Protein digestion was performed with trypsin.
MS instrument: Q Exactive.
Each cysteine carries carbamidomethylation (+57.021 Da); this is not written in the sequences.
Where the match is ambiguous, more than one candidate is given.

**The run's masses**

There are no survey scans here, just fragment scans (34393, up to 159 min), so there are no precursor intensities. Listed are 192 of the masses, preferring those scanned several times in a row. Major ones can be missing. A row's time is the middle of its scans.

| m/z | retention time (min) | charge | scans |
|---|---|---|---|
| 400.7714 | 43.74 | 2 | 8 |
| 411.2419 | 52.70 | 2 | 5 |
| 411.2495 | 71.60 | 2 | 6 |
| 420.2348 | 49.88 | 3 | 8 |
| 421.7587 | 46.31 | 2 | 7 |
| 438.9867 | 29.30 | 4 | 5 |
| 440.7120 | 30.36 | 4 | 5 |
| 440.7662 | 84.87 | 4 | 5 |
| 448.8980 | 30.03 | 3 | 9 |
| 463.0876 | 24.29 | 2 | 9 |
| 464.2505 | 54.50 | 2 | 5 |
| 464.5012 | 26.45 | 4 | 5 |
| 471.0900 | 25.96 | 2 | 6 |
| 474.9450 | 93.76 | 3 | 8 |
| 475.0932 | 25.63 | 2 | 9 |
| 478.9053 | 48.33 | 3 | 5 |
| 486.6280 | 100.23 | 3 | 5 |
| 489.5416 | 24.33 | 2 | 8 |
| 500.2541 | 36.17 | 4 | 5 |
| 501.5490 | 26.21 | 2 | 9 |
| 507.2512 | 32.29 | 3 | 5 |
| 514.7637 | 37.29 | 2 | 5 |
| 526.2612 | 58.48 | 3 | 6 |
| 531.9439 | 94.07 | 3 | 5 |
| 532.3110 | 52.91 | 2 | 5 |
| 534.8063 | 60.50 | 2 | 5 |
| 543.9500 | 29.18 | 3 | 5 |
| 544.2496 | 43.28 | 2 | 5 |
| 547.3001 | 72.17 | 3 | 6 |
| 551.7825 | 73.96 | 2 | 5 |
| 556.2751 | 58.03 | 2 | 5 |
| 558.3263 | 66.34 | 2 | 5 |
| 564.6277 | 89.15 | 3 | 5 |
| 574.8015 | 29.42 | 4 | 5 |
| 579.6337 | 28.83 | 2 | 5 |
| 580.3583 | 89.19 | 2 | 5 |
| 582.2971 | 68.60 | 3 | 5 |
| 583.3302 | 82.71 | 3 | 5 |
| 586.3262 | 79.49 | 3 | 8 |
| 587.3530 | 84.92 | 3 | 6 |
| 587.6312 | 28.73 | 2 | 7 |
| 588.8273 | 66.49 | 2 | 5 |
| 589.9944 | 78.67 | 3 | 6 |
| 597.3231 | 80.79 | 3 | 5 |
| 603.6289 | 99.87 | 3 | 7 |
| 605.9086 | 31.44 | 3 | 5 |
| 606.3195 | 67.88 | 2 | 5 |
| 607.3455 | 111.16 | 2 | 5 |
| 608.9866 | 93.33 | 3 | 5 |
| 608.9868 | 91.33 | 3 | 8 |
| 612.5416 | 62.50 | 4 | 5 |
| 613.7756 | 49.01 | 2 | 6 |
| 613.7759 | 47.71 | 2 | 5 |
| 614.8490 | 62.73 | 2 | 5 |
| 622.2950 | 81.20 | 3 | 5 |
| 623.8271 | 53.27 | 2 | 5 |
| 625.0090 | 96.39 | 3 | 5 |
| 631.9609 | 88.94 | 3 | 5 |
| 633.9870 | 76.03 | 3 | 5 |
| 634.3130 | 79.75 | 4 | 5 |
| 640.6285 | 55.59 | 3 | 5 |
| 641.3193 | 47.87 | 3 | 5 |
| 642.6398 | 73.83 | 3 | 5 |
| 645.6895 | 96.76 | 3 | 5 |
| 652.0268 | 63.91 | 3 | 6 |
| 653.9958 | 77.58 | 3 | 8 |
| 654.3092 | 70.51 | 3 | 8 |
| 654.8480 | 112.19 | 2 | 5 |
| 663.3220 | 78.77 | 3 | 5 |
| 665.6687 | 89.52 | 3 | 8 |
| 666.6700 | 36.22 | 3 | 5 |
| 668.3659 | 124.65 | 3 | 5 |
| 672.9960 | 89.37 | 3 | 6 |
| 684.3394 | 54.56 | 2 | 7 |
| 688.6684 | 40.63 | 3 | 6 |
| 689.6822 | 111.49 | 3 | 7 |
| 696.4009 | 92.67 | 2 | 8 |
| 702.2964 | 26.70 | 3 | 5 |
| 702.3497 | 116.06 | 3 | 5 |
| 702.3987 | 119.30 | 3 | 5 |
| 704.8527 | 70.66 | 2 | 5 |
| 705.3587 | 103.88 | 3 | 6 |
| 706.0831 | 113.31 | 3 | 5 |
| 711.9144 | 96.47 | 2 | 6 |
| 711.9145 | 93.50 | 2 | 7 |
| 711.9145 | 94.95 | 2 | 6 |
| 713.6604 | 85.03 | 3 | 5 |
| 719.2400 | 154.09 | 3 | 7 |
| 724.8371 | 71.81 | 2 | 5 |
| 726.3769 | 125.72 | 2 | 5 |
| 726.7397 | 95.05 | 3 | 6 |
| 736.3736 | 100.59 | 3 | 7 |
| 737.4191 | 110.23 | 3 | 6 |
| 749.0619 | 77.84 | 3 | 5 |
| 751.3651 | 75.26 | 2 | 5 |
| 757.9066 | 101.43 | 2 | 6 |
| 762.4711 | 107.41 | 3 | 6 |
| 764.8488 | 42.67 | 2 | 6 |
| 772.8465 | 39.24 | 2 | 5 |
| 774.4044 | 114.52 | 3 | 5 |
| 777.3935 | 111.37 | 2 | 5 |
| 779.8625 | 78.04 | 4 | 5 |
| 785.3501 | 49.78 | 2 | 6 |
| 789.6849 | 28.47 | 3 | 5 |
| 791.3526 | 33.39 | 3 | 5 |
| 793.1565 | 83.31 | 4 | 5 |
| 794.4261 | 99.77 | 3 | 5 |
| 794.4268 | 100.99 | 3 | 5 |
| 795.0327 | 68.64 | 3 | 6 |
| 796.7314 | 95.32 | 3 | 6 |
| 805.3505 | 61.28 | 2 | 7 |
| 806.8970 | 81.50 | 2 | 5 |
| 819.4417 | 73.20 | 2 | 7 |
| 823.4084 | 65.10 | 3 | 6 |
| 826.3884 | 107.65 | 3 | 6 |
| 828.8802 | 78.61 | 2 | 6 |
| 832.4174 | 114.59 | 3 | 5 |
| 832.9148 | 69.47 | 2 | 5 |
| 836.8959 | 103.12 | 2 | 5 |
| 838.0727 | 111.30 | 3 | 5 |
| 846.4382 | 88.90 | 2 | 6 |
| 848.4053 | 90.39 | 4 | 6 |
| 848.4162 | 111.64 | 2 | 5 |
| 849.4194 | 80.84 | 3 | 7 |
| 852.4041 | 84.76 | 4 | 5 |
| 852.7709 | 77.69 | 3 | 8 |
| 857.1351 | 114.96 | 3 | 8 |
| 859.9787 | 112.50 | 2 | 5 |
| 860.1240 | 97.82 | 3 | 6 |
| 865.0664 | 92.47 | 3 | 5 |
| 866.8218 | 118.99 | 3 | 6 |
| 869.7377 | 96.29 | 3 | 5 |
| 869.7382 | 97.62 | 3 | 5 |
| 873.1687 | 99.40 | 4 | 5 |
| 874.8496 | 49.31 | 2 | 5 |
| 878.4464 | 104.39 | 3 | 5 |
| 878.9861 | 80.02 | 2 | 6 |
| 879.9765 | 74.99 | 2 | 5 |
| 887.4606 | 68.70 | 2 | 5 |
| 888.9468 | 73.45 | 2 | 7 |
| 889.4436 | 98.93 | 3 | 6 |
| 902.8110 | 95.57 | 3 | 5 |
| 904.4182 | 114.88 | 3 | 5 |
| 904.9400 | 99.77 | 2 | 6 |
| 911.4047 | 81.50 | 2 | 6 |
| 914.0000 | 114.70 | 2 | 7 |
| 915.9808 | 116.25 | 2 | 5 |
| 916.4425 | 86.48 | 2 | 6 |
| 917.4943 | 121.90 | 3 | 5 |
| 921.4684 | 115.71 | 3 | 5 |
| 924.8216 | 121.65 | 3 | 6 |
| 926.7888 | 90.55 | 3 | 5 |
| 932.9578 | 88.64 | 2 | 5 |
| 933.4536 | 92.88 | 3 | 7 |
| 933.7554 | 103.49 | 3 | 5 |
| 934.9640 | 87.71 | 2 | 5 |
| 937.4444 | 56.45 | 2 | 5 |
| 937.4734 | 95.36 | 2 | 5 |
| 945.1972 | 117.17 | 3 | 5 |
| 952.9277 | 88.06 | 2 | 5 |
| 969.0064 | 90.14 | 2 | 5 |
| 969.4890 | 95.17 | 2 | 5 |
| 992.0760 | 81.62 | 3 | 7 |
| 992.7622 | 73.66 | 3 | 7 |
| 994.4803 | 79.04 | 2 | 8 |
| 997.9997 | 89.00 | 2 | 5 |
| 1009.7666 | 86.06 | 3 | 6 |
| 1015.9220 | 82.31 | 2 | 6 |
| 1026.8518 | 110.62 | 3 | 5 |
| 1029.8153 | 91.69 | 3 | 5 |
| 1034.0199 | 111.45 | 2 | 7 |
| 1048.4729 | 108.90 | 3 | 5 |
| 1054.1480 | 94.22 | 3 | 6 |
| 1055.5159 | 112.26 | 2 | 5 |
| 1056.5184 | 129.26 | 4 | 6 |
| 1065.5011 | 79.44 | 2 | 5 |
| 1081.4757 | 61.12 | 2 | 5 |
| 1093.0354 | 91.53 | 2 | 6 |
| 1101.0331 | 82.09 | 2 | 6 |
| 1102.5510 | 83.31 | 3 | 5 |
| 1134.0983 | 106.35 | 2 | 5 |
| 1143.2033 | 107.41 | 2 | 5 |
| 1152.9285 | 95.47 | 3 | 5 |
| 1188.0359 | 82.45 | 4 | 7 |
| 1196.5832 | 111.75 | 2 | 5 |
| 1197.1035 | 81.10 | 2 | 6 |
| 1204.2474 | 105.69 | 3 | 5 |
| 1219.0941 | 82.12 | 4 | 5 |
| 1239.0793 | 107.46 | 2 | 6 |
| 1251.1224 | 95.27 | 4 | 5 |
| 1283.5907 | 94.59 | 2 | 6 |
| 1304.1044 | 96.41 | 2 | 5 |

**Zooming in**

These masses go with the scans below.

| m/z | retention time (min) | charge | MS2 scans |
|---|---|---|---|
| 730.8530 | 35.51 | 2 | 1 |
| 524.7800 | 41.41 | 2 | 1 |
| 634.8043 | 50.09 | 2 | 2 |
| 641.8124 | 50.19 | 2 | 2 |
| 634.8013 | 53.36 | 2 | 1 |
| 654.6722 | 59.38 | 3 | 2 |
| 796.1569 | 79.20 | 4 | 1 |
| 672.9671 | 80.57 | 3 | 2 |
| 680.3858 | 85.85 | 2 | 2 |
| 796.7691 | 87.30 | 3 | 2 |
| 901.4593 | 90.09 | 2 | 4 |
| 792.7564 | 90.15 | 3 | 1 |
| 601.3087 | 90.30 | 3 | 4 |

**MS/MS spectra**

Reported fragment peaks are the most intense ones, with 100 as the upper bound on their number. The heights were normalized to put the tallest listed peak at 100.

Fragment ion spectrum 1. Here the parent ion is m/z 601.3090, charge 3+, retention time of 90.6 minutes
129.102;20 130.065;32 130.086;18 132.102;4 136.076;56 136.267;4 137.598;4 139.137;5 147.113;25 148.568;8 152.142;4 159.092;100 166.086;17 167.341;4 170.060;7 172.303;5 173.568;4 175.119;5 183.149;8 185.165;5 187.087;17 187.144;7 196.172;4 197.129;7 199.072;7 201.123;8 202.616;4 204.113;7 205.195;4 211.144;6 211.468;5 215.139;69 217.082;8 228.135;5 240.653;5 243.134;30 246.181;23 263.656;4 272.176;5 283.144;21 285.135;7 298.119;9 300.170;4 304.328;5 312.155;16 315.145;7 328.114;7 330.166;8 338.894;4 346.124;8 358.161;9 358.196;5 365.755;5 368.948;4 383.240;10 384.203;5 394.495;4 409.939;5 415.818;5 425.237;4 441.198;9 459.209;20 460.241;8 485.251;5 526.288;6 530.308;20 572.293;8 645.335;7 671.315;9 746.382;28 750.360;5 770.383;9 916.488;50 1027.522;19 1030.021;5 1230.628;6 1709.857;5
Assigned peaks: 147.11 is y1 +K | 246.18 is y2 +V | 383.24 is y3 +H | 530.31 is y4 +F | 645.34 is y5 +D | 746.38 is y6 +T | 916.49 is y8 +GL | 1230.63 is y10 +WQ | 243.13 is b2 +LE | 358.16 is b3 +D | 459.21 is b4 +T | 572.29 is b5 +L | 129.10 is y1-H2O | 130.09 is y1-NH3 | 1027.52 is y9-NH3 | 441.20 is b4-H2O | 215.14 is a2 | 330.17 is a3 | 199.07 is internal DT-H2O | 217.08 is internal DT | 272.18 is internal LW-CO | 285.14 is internal FH | 300.17 is internal LW | 315.15 is internal WQ | 328.11 is internal EDT-H2O | 346.12 is internal EDT | 384.20 is internal FHV | 485.25 is internal LWQG | 159.09 is imm(W)
Plausible peptides:
1. LEDTLWQGLTDFHVK [0.99]

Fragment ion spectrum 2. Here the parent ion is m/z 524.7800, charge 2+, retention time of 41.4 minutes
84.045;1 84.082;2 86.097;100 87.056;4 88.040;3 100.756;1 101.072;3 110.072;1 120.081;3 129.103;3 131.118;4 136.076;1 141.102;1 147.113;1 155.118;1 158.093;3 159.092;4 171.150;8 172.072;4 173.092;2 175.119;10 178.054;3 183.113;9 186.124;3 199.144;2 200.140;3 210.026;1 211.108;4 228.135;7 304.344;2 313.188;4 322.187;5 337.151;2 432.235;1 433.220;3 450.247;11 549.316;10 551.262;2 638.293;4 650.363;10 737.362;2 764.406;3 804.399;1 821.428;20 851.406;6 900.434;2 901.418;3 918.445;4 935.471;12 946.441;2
Assigned peaks: 175.12 is y1 +R | 322.19 is y2 +F | 450.25 is y3 +Q | 549.32 is y4 +V | 650.36 is y5 +T | 764.41 is y6 +N | 821.43 is y7 +G | 935.47 is y8 +N | 228.14 is b2 +IN | 158.09 is y1-NH3 | 432.24 is y3-H2O | 433.22 is y3-NH3 | 804.40 is y7-NH3 | 918.45 is y8-NH3 | 211.11 is b2-NH3 | 200.14 is a2 | 172.07 is internal NG | 84.05 is imm(Q-NH3) | 86.10 is imm(L/I) | 87.06 is imm(N) | 101.07 is imm(Q) | 120.08 is imm(F)
Plausible peptides:
1. INGNTVQFR [0.99]

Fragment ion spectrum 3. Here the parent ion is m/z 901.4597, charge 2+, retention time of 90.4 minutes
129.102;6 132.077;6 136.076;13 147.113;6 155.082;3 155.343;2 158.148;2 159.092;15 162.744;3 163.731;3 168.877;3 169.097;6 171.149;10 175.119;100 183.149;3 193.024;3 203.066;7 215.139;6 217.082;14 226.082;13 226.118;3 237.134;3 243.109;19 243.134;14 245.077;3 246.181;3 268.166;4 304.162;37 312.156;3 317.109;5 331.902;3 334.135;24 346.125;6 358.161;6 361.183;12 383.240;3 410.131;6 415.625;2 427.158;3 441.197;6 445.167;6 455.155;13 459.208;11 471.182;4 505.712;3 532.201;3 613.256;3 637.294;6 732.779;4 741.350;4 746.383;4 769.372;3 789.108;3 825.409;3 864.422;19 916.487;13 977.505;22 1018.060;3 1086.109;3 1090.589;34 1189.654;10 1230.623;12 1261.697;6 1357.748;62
The same neutral mass as scan 1, at another charge and at about the same time. Recurring here: that scan's b3, b4, y1, y2, y3, y6, y8 and y10.
Assigned peaks: 147.11 is y1 +K | 246.18 is y2 +V | 383.24 is y3 +H | 746.38 is y6 +TDF | 916.49 is y8 +GL | 1230.62 is y10 +WQ | 243.13 is b2 +LE | 358.16 is b3 +D | 459.21 is b4 +T | 129.10 is y1-H2O | 441.20 is b4-H2O | 215.14 is a2 | 159.09 is imm(W)
Plausible peptides:
1. LEDTLWQGLTDFHVK [0.99]

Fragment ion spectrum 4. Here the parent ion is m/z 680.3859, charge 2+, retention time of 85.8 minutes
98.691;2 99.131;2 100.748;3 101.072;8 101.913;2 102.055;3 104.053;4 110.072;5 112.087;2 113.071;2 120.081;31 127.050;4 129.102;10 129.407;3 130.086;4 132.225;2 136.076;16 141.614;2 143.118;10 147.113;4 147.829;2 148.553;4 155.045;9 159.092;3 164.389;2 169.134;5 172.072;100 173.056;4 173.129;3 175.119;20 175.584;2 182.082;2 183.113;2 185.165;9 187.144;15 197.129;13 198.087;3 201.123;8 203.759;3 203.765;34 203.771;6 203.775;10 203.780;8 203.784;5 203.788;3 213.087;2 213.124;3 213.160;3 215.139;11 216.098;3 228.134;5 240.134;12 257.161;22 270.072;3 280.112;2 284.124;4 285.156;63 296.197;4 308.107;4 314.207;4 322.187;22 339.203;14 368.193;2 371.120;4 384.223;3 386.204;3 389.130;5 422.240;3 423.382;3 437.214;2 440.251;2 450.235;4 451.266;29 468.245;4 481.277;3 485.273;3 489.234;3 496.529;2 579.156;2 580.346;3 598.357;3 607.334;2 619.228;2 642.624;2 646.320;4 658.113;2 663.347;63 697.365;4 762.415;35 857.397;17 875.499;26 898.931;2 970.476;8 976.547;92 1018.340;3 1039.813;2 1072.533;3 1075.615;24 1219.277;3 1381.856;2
Assigned peaks: 175.12 is y1 +R | 451.27 is y3 +LY | 663.35 is y5 +PD | 762.42 is y6 +V | 875.50 is y7 +L | 976.55 is y8 +T | 1075.62 is y9 +V | 172.07 is b2 +GN | 285.16 is b3 +L | 384.22 is b4 +V | 485.27 is b5 +T | 598.36 is b6 +L | 646.32 is y5-NH3 | 155.05 is b2-NH3 | 468.25 is b5-NH3 | 580.35 is b6-H2O | 257.16 is a3 | 169.13 is internal VP-CO | 173.13 is internal VT-CO | 183.11 is internal VT-H2O | 185.17 is internal LV-CO | 187.14 is internal TL-CO | 197.13 is internal VP | 201.12 is internal VT | 213.09 is internal PD | 213.16 is internal LV | 215.14 is internal TL | 228.13 is internal NL | 296.20 is internal LVT-H2O | 314.21 is internal LVT | 489.23 is internal PDLY | 112.09 is imm(R-NH3) | 136.08 is imm(Y)
Plausible peptides:
1. GNLVTLVPDLYR [0.99]

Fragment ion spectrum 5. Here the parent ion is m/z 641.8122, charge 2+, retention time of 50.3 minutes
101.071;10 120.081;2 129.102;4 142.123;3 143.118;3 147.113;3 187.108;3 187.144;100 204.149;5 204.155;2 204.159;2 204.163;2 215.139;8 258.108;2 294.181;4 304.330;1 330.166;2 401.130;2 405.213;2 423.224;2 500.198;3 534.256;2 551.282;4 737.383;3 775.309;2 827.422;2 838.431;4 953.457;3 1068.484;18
Assigned peaks: none made
Plausible peptides: no peptide assigned

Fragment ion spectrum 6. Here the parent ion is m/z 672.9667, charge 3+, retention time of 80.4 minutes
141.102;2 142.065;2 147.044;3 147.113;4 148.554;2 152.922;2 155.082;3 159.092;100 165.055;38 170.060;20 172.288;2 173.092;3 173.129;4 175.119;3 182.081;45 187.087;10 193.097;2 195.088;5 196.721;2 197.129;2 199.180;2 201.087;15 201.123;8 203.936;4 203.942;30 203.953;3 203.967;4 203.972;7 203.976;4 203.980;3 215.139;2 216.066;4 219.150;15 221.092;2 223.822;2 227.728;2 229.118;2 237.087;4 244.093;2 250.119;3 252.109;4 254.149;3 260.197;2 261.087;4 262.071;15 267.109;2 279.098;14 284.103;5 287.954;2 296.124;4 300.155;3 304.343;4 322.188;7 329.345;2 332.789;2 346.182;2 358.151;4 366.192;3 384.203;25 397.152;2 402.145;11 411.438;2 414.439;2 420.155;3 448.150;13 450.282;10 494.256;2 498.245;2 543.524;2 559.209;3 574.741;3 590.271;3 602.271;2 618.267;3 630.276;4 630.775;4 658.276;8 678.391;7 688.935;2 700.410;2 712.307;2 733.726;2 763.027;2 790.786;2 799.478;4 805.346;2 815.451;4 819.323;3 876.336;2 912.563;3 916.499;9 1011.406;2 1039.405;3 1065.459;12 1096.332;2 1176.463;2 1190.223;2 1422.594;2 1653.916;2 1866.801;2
Assigned peaks: 182.08 is y1 +Y | 296.12 is y2 +N | 384.20 is b3 +FVH | 498.25 is b4 +N | 658.28 is b5 +C | 805.35 is b6 +F | 1065.46 is b8 +PY | 630.28 is b10 2+ +HG | 1422.59 is b11 +Y | 279.10 is y2-NH3 | 366.19 is b3-H2O | 219.15 is a2 | 358.15 is internal YHG | 559.21 is internal HNCF | 618.27 is internal PYHGY | 159.09 is imm(W) | 630.78 is b10 2+ isotope
Plausible peptides:
1. FVHNCFPYHGYIWNY [0.99]

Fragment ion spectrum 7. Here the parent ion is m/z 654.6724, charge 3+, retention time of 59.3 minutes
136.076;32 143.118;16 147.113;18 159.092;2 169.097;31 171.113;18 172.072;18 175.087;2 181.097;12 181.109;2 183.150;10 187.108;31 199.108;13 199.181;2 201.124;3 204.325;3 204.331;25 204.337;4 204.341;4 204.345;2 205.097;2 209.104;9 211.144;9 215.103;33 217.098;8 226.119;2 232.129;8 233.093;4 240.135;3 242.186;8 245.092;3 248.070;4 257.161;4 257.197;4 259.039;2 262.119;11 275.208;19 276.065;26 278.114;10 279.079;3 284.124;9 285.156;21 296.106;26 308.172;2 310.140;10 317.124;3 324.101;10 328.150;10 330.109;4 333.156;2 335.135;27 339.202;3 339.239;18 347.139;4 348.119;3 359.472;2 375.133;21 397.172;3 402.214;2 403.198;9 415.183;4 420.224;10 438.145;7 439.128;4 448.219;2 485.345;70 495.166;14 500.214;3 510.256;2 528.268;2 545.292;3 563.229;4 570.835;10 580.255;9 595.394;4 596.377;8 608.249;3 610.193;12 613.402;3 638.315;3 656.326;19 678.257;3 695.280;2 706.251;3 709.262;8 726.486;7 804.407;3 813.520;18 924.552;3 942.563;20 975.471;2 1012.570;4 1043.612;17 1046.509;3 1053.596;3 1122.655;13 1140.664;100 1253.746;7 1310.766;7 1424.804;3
Assigned peaks: 147.11 is y1 +K | 275.21 is y2 +K | 485.35 is y4 +PI | 613.40 is y5 +Q | 726.49 is y6 +L | 813.52 is y7 +S | 942.56 is y8 +E | 1043.61 is y9 +T | 1140.66 is y10 +P | 570.84 is y10 2+ | 1253.75 is y11 +L | 1310.77 is y12 +G | 1424.80 is y13 +N | 215.10 is b2 +VD | 375.13 is b3 +C | 709.26 is b6 +YNG | 257.20 is y2-H2O | 596.38 is y5-NH3 | 924.55 is y8-H2O | 1122.66 is y10-H2O | 187.11 is a2 | 347.14 is a3 | 143.12 is internal GL-CO | 171.11 is internal GL | 172.07 is internal NG | 181.10 is internal PT-H2O | 183.15 is internal LP-CO | 199.11 is internal PT | 201.12 is internal SL | 211.14 is internal LP | 226.12 is internal QP | 242.19 is internal IK | 248.07 is internal DC-CO | 276.07 is internal DC | 278.11 is internal YN | 285.16 is internal NGL | 296.11 is internal CY-CO | 310.14 is internal PTE-H2O | 324.10 is internal CY | 328.15 is internal PTE | 335.14 is internal YNG | 339.20 is internal LQP | 339.24 is internal PIK | 415.18 is internal PTES | 438.15 is internal CYN | 439.13 is internal DCY | 448.22 is internal YNGL | 495.17 is internal CYNG | 528.27 is internal PTESL | 656.33 is internal PTESLQ | 136.08 is imm(Y)
Plausible peptides:
1. VDCYNGLPTESLQPIKK [0.99]

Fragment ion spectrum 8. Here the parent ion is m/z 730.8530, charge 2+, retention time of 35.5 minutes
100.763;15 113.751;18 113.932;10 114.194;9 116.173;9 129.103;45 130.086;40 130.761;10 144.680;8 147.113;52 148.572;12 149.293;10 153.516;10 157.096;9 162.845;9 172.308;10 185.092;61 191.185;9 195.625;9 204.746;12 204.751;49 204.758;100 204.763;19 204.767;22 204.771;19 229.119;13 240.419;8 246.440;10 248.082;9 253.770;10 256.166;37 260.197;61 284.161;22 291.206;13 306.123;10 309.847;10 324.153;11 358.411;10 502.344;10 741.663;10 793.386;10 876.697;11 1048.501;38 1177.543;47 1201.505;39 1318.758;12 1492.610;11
Assigned peaks: 147.11 is y1 +K | 260.20 is y2 +L | 1048.50 is y9 | 1177.54 is y10 +E | 185.09 is b2 +(+42.01)-AA | 284.16 is b3 +V | 1201.51 is b11 | 129.10 is y1-H2O | 130.09 is y1-NH3 | 157.10 is a2 | 256.17 is a3 | 229.12 is internal VE
Plausible peptides:
1. (+42.01)-AAVESSNNRDDLK [0.85]

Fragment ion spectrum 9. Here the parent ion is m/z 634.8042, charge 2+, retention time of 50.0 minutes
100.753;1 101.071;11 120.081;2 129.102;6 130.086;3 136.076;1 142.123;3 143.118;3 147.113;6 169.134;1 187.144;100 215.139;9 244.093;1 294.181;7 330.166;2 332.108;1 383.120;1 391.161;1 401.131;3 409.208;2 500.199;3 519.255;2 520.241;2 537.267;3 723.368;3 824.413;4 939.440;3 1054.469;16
Assigned peaks: 147.11 is y1 +K | 294.18 is y2 +F | 409.21 is y3 +D | 537.27 is y4 +Q | 723.37 is y6 +SV | 824.41 is y7 +T | 939.44 is y8 +D | 1054.47 is y9 +D | 215.14 is b2 +TI | 330.17 is b3 +D | 129.10 is y1-H2O | 130.09 is y1-NH3 | 519.26 is y4-H2O | 520.24 is y4-NH3 | 187.14 is a2 | 244.09 is internal QD | 332.11 is internal DDT | 391.16 is internal QDF | 101.07 is imm(Q) | 120.08 is imm(F)
Plausible peptides:
1. TIDDTSVQDFK [0.99]

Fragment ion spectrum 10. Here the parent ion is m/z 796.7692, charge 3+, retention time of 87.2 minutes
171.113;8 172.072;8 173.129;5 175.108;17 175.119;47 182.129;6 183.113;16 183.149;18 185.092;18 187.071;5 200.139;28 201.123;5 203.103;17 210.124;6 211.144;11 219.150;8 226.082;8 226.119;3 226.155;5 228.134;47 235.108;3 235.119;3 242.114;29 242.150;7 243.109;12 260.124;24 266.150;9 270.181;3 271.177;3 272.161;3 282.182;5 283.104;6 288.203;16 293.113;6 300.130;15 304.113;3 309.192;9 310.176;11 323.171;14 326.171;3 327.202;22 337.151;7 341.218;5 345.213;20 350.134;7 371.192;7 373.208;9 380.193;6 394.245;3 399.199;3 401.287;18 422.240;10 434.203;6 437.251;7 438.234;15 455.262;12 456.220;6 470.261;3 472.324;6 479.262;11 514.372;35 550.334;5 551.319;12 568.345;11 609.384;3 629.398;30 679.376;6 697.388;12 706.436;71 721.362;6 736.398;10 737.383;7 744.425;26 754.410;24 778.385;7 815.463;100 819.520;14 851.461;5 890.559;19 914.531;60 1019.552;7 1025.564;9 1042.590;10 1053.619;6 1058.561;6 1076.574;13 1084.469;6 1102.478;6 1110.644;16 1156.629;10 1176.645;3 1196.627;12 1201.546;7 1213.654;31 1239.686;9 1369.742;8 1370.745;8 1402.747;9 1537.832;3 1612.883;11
Assigned peaks: 175.12 is y1 +R | 288.20 is y2 +I | 401.29 is y3 +L | 514.37 is y4 +I | 629.40 is y5 +D | 744.43 is y6 +D | 815.46 is y7 +A | 914.53 is y8 +V | 1042.59 is y9 +Q | 1156.63 is y10 +N | 1213.65 is y11 +G | 1369.74 is y13 +GV | 1537.83 is y15 +PA | 228.13 is b2 +QV | 327.20 is b3 +V | 455.26 is b4 +Q | 568.35 is b5 +L | 697.39 is b6 +E | 754.41 is b7 +G | 851.46 is b8 +P | 1019.55 is b10 +PA | 1076.57 is b11 +G | 271.18 is y2-NH3 | 1025.56 is y9-NH3 | 1196.63 is y11-NH3 | 210.12 is b2-H2O | 309.19 is b3-H2O | 310.18 is b3-NH3 | 437.25 is b4-H2O | 438.23 is b4-NH3 | 550.33 is b5-H2O | 551.32 is b5-NH3 | 679.38 is b6-H2O | 736.40 is b7-H2O | 737.38 is b7-NH3 | 1058.56 is b11-H2O | 200.14 is a2 | 171.11 is internal VA | 172.07 is internal GN | 187.07 is internal EG | 226.12 is internal PAG | 242.15 is internal QL | 243.11 is internal NQ | 266.15 is internal PPA | 300.13 is internal GNQ | 323.17 is internal GPPA | 341.22 is internal VQL | 371.19 is internal QLE | 399.20 is internal VGNQ | 422.24 is internal PPAGV | 470.26 is internal VQLE | 479.26 is internal PPAGVG | 1370.75 is y13 isotope
Plausible peptides:
1. QVVQLEGPPAGVGNQVADDILIR [0.99]

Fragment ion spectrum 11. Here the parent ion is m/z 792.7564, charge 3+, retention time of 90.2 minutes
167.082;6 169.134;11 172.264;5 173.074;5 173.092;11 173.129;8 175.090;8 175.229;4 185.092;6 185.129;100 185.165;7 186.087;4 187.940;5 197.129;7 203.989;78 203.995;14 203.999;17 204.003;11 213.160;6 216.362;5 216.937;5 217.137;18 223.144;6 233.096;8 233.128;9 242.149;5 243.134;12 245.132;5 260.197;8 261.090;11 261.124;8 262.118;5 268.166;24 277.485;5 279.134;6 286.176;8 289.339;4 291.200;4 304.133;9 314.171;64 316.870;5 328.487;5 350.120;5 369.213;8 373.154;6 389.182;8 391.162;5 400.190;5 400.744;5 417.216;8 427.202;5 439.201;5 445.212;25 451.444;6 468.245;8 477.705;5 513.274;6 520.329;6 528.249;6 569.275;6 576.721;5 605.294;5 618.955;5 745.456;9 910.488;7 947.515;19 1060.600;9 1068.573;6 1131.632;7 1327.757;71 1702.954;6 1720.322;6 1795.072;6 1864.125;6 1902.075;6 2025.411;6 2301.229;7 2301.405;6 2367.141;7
Assigned peaks: 260.20 is y2 +LK | 745.46 is y6 | 947.52 is y8 +SD | 1060.60 is y9 +L | 1131.63 is y10 +A | 1327.76 is y12 +PV | 185.13 is b2 +AL | 314.17 is b3 +E | 445.21 is b4 +M | 427.20 is b4-H2O | 286.18 is a3 | 417.22 is a4 | 268.17 is internal PVA | 304.13 is internal TAM | 369.21 is internal TPVA | 391.16 is internal TAMS
Plausible peptides:
1. ALEMLTAMSTPVALSDRESLLK [0.90]

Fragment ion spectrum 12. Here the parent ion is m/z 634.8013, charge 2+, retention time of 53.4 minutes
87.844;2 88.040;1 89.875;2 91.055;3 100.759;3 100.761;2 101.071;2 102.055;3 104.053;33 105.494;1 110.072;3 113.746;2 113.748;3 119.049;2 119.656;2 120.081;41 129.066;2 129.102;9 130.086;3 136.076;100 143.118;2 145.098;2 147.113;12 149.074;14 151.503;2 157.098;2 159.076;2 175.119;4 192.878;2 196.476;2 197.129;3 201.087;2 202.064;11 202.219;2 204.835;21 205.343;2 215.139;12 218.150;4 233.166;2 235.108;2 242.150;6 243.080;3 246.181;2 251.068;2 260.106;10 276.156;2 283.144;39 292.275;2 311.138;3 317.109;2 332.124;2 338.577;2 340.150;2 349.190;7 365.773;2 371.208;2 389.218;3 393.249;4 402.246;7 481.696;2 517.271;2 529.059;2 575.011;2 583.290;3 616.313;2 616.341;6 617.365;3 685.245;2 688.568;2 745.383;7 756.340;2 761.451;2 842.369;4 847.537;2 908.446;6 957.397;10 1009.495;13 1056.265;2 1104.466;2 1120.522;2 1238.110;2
Assigned peaks: 175.12 is y1 +R | 402.25 is y3 +LN | 517.27 is y4 +D | 616.34 is y5 +V | 745.38 is y6 +E | 908.45 is y7 +Y | 1009.50 is y8 +T | 260.11 is b2 +MQ | 1120.52 is y9-NH3 | 243.08 is b2-NH3 | 88.04 is imm(D) | 101.07 is imm(Q) | 102.06 is imm(E) | 104.05 is imm(M) | 136.08 is imm(Y)
Plausible peptides:
1. MQTYEVDLNR [0.99]

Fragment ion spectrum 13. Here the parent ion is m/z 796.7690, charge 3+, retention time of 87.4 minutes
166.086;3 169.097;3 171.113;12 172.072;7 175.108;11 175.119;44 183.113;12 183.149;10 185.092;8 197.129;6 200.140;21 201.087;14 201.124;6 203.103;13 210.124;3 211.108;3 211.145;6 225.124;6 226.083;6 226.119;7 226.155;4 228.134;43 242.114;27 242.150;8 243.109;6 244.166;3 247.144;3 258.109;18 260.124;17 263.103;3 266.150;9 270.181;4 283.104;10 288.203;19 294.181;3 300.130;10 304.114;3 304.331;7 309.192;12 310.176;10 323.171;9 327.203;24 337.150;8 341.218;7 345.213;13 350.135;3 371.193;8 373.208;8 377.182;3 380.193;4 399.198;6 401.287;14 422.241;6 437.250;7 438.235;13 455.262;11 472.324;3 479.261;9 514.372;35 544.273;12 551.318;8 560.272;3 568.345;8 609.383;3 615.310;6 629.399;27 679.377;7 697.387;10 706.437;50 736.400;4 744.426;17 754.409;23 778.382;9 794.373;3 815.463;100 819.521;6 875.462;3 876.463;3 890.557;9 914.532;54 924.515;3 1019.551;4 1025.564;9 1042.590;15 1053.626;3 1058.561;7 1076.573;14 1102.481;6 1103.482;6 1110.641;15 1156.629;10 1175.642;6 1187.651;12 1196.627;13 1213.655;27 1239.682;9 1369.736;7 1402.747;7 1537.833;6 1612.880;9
The same precursor as scan 10 and at about the same time. Recurring here: that scan's y6, y7, y8, y9, y10, y11, y13 and y15.
Assigned peaks: 175.12 is y1 +R | 288.20 is y2 +I | 401.29 is y3 +L | 514.37 is y4 +I | 629.40 is y5 +D | 744.43 is y6 +D | 815.46 is y7 +A | 914.53 is y8 +V | 1042.59 is y9 +Q | 1156.63 is y10 +N | 1213.66 is y11 +G | 1369.74 is y13 +GV | 1537.83 is y15 +PA | 228.13 is b2 +QV | 327.20 is b3 +V | 455.26 is b4 +Q | 568.35 is b5 +L | 697.39 is b6 +E | 754.41 is b7 +G | 1019.55 is b10 +PPA | 1076.57 is b11 +G | 1175.64 is b12 +V | 1025.56 is y9-NH3 | 1196.63 is y11-NH3 | 210.12 is b2-H2O | 211.11 is b2-NH3 | 309.19 is b3-H2O | 310.18 is b3-NH3 | 437.25 is b4-H2O | 438.24 is b4-NH3 | 551.32 is b5-NH3 | 679.38 is b6-H2O | 736.40 is b7-H2O | 1058.56 is b11-H2O | 200.14 is a2 | 169.10 is internal PA | 171.11 is internal VA | 172.07 is internal GN | 226.12 is internal PAG | 242.15 is internal QL | 243.11 is internal NQ | 266.15 is internal PPA | 300.13 is internal GNQ | 323.17 is internal GPPA | 341.22 is internal VQL | 371.19 is internal QLE | 399.20 is internal VGNQ | 422.24 is internal PPAGV | 479.26 is internal PPAGVG
Plausible peptides:
1. QVVQLEGPPAGVGNQVADDILIR [0.99]

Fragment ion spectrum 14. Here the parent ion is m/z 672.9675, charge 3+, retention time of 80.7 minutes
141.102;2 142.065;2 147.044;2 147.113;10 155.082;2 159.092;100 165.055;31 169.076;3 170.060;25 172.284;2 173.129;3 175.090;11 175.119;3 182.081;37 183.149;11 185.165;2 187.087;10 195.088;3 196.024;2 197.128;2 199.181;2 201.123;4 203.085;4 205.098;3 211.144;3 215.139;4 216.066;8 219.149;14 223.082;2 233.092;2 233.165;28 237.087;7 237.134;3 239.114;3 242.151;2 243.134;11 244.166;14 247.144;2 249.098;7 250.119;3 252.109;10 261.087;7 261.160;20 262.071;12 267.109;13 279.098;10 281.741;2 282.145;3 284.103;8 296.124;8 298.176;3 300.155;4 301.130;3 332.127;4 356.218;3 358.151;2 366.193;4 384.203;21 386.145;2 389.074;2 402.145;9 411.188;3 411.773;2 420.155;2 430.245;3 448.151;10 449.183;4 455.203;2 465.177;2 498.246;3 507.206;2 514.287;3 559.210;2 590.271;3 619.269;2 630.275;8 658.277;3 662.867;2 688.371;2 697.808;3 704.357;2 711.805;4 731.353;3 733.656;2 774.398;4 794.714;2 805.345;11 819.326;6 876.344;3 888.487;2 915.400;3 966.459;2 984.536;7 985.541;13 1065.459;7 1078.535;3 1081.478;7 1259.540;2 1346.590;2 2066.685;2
The same precursor as scan 6 and at about the same time. Recurring here: that scan's b3, b4, b5, b6, b8, b10 2+, y1 and y2.
Assigned peaks: 182.08 is y1 +Y | 296.12 is y2 +N | 247.14 is b2 +FV | 384.20 is b3 +H | 498.25 is b4 +N | 658.28 is b5 +C | 805.35 is b6 +F | 1065.46 is b8 +PY | 1259.54 is b10 +HG | 630.28 is b10 2+ | 711.81 is b11 2+ +Y | 279.10 is y2-NH3 | 465.18 is y3-NH3 | 366.19 is b3-H2O | 219.15 is a2 | 358.15 is internal YHG | 455.20 is internal PYHG | 559.21 is internal HNCF | 731.35 is internal PYHGYI | 159.09 is imm(W)
Plausible peptides:
1. FVHNCFPYHGYIWNY [0.99]

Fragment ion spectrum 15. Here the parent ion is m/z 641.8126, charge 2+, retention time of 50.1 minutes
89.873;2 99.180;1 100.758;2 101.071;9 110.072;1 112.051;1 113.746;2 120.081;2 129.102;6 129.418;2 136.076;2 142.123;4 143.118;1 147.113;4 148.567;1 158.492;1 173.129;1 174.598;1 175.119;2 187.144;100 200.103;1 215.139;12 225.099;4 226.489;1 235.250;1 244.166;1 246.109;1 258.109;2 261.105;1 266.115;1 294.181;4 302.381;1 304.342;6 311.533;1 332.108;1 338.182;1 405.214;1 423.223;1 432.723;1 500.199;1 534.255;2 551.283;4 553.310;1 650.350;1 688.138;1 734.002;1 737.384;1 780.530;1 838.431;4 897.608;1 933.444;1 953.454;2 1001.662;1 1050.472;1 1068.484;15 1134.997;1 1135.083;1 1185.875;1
Assigned peaks: none made
Plausible peptides: unassigned

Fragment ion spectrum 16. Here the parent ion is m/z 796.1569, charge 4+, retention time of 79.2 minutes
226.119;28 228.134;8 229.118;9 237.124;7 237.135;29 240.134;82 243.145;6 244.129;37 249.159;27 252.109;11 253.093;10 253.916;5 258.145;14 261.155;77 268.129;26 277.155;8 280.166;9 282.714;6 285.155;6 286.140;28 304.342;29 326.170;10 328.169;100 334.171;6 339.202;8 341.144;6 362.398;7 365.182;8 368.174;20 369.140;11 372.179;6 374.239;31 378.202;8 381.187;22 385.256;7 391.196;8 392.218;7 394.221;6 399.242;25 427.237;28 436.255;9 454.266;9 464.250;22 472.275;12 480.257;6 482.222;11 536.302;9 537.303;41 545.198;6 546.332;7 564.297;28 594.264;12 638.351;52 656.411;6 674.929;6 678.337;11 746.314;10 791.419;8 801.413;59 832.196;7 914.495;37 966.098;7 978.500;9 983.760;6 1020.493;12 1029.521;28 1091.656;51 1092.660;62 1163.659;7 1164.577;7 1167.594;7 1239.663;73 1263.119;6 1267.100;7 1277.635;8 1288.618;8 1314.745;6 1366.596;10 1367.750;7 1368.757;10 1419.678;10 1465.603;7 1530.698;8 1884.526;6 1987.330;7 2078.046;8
Assigned peaks: 261.16 is y2 +NK | 374.24 is y3 +L | 537.30 is y4 +Y | 638.35 is y5 +T | 801.41 is y6 +Y | 914.50 is y7 +I | 1029.52 is y8 +D | 1239.66 is y10 +PL | 1367.75 is y11 +K | 286.14 is b3 +EGV | 1020.49 is b19 2+ | 243.15 is y2-H2O | 244.13 is y2-NH3 | 268.13 is b3-H2O | 365.18 is b4-H2O | 464.25 is b5-H2O | 258.15 is a3 | 326.17 is internal PLD | 328.17 is internal PVM | 368.17 is internal MVH | 378.20 is internal IYT | 381.19 is internal HDK | 391.20 is internal YLN | 427.24 is internal VPVM | 454.27 is internal DKPL | 480.26 is internal VHDK | 564.30 is internal PVMVH | 678.34 is internal PVMVHN | 1368.76 is y11 isotope
Plausible peptides:
1. EGVPVMVHNLNDGTVHDKPLDIYTYLNK [0.90]

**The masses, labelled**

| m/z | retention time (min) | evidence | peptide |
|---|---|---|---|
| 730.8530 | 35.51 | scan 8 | (+42.01)-AAVESSNNRDDLK |
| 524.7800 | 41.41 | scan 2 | INGNTVQFR |
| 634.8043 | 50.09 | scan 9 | TIDDTSVQDFK |
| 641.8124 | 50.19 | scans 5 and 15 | unlabelled |
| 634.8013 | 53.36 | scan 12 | MQTYEVDLNR |
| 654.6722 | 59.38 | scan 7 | VDCYNGLPTESLQPIKK |
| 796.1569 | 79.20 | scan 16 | EGVPVMVHNLNDGTVHDKPLDIYTYLNK |
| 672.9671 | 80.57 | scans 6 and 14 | FVHNCFPYHGYIWNY |
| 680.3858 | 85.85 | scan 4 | GNLVTLVPDLYR |
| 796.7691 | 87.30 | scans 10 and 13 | QVVQLEGPPAGVGNQVADDILIR |
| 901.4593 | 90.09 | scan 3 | LEDTLWQGLTDFHVK |
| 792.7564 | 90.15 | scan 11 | ALEMLTAMSTPVALSDRESLLK |
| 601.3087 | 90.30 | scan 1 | LEDTLWQGLTDFHVK |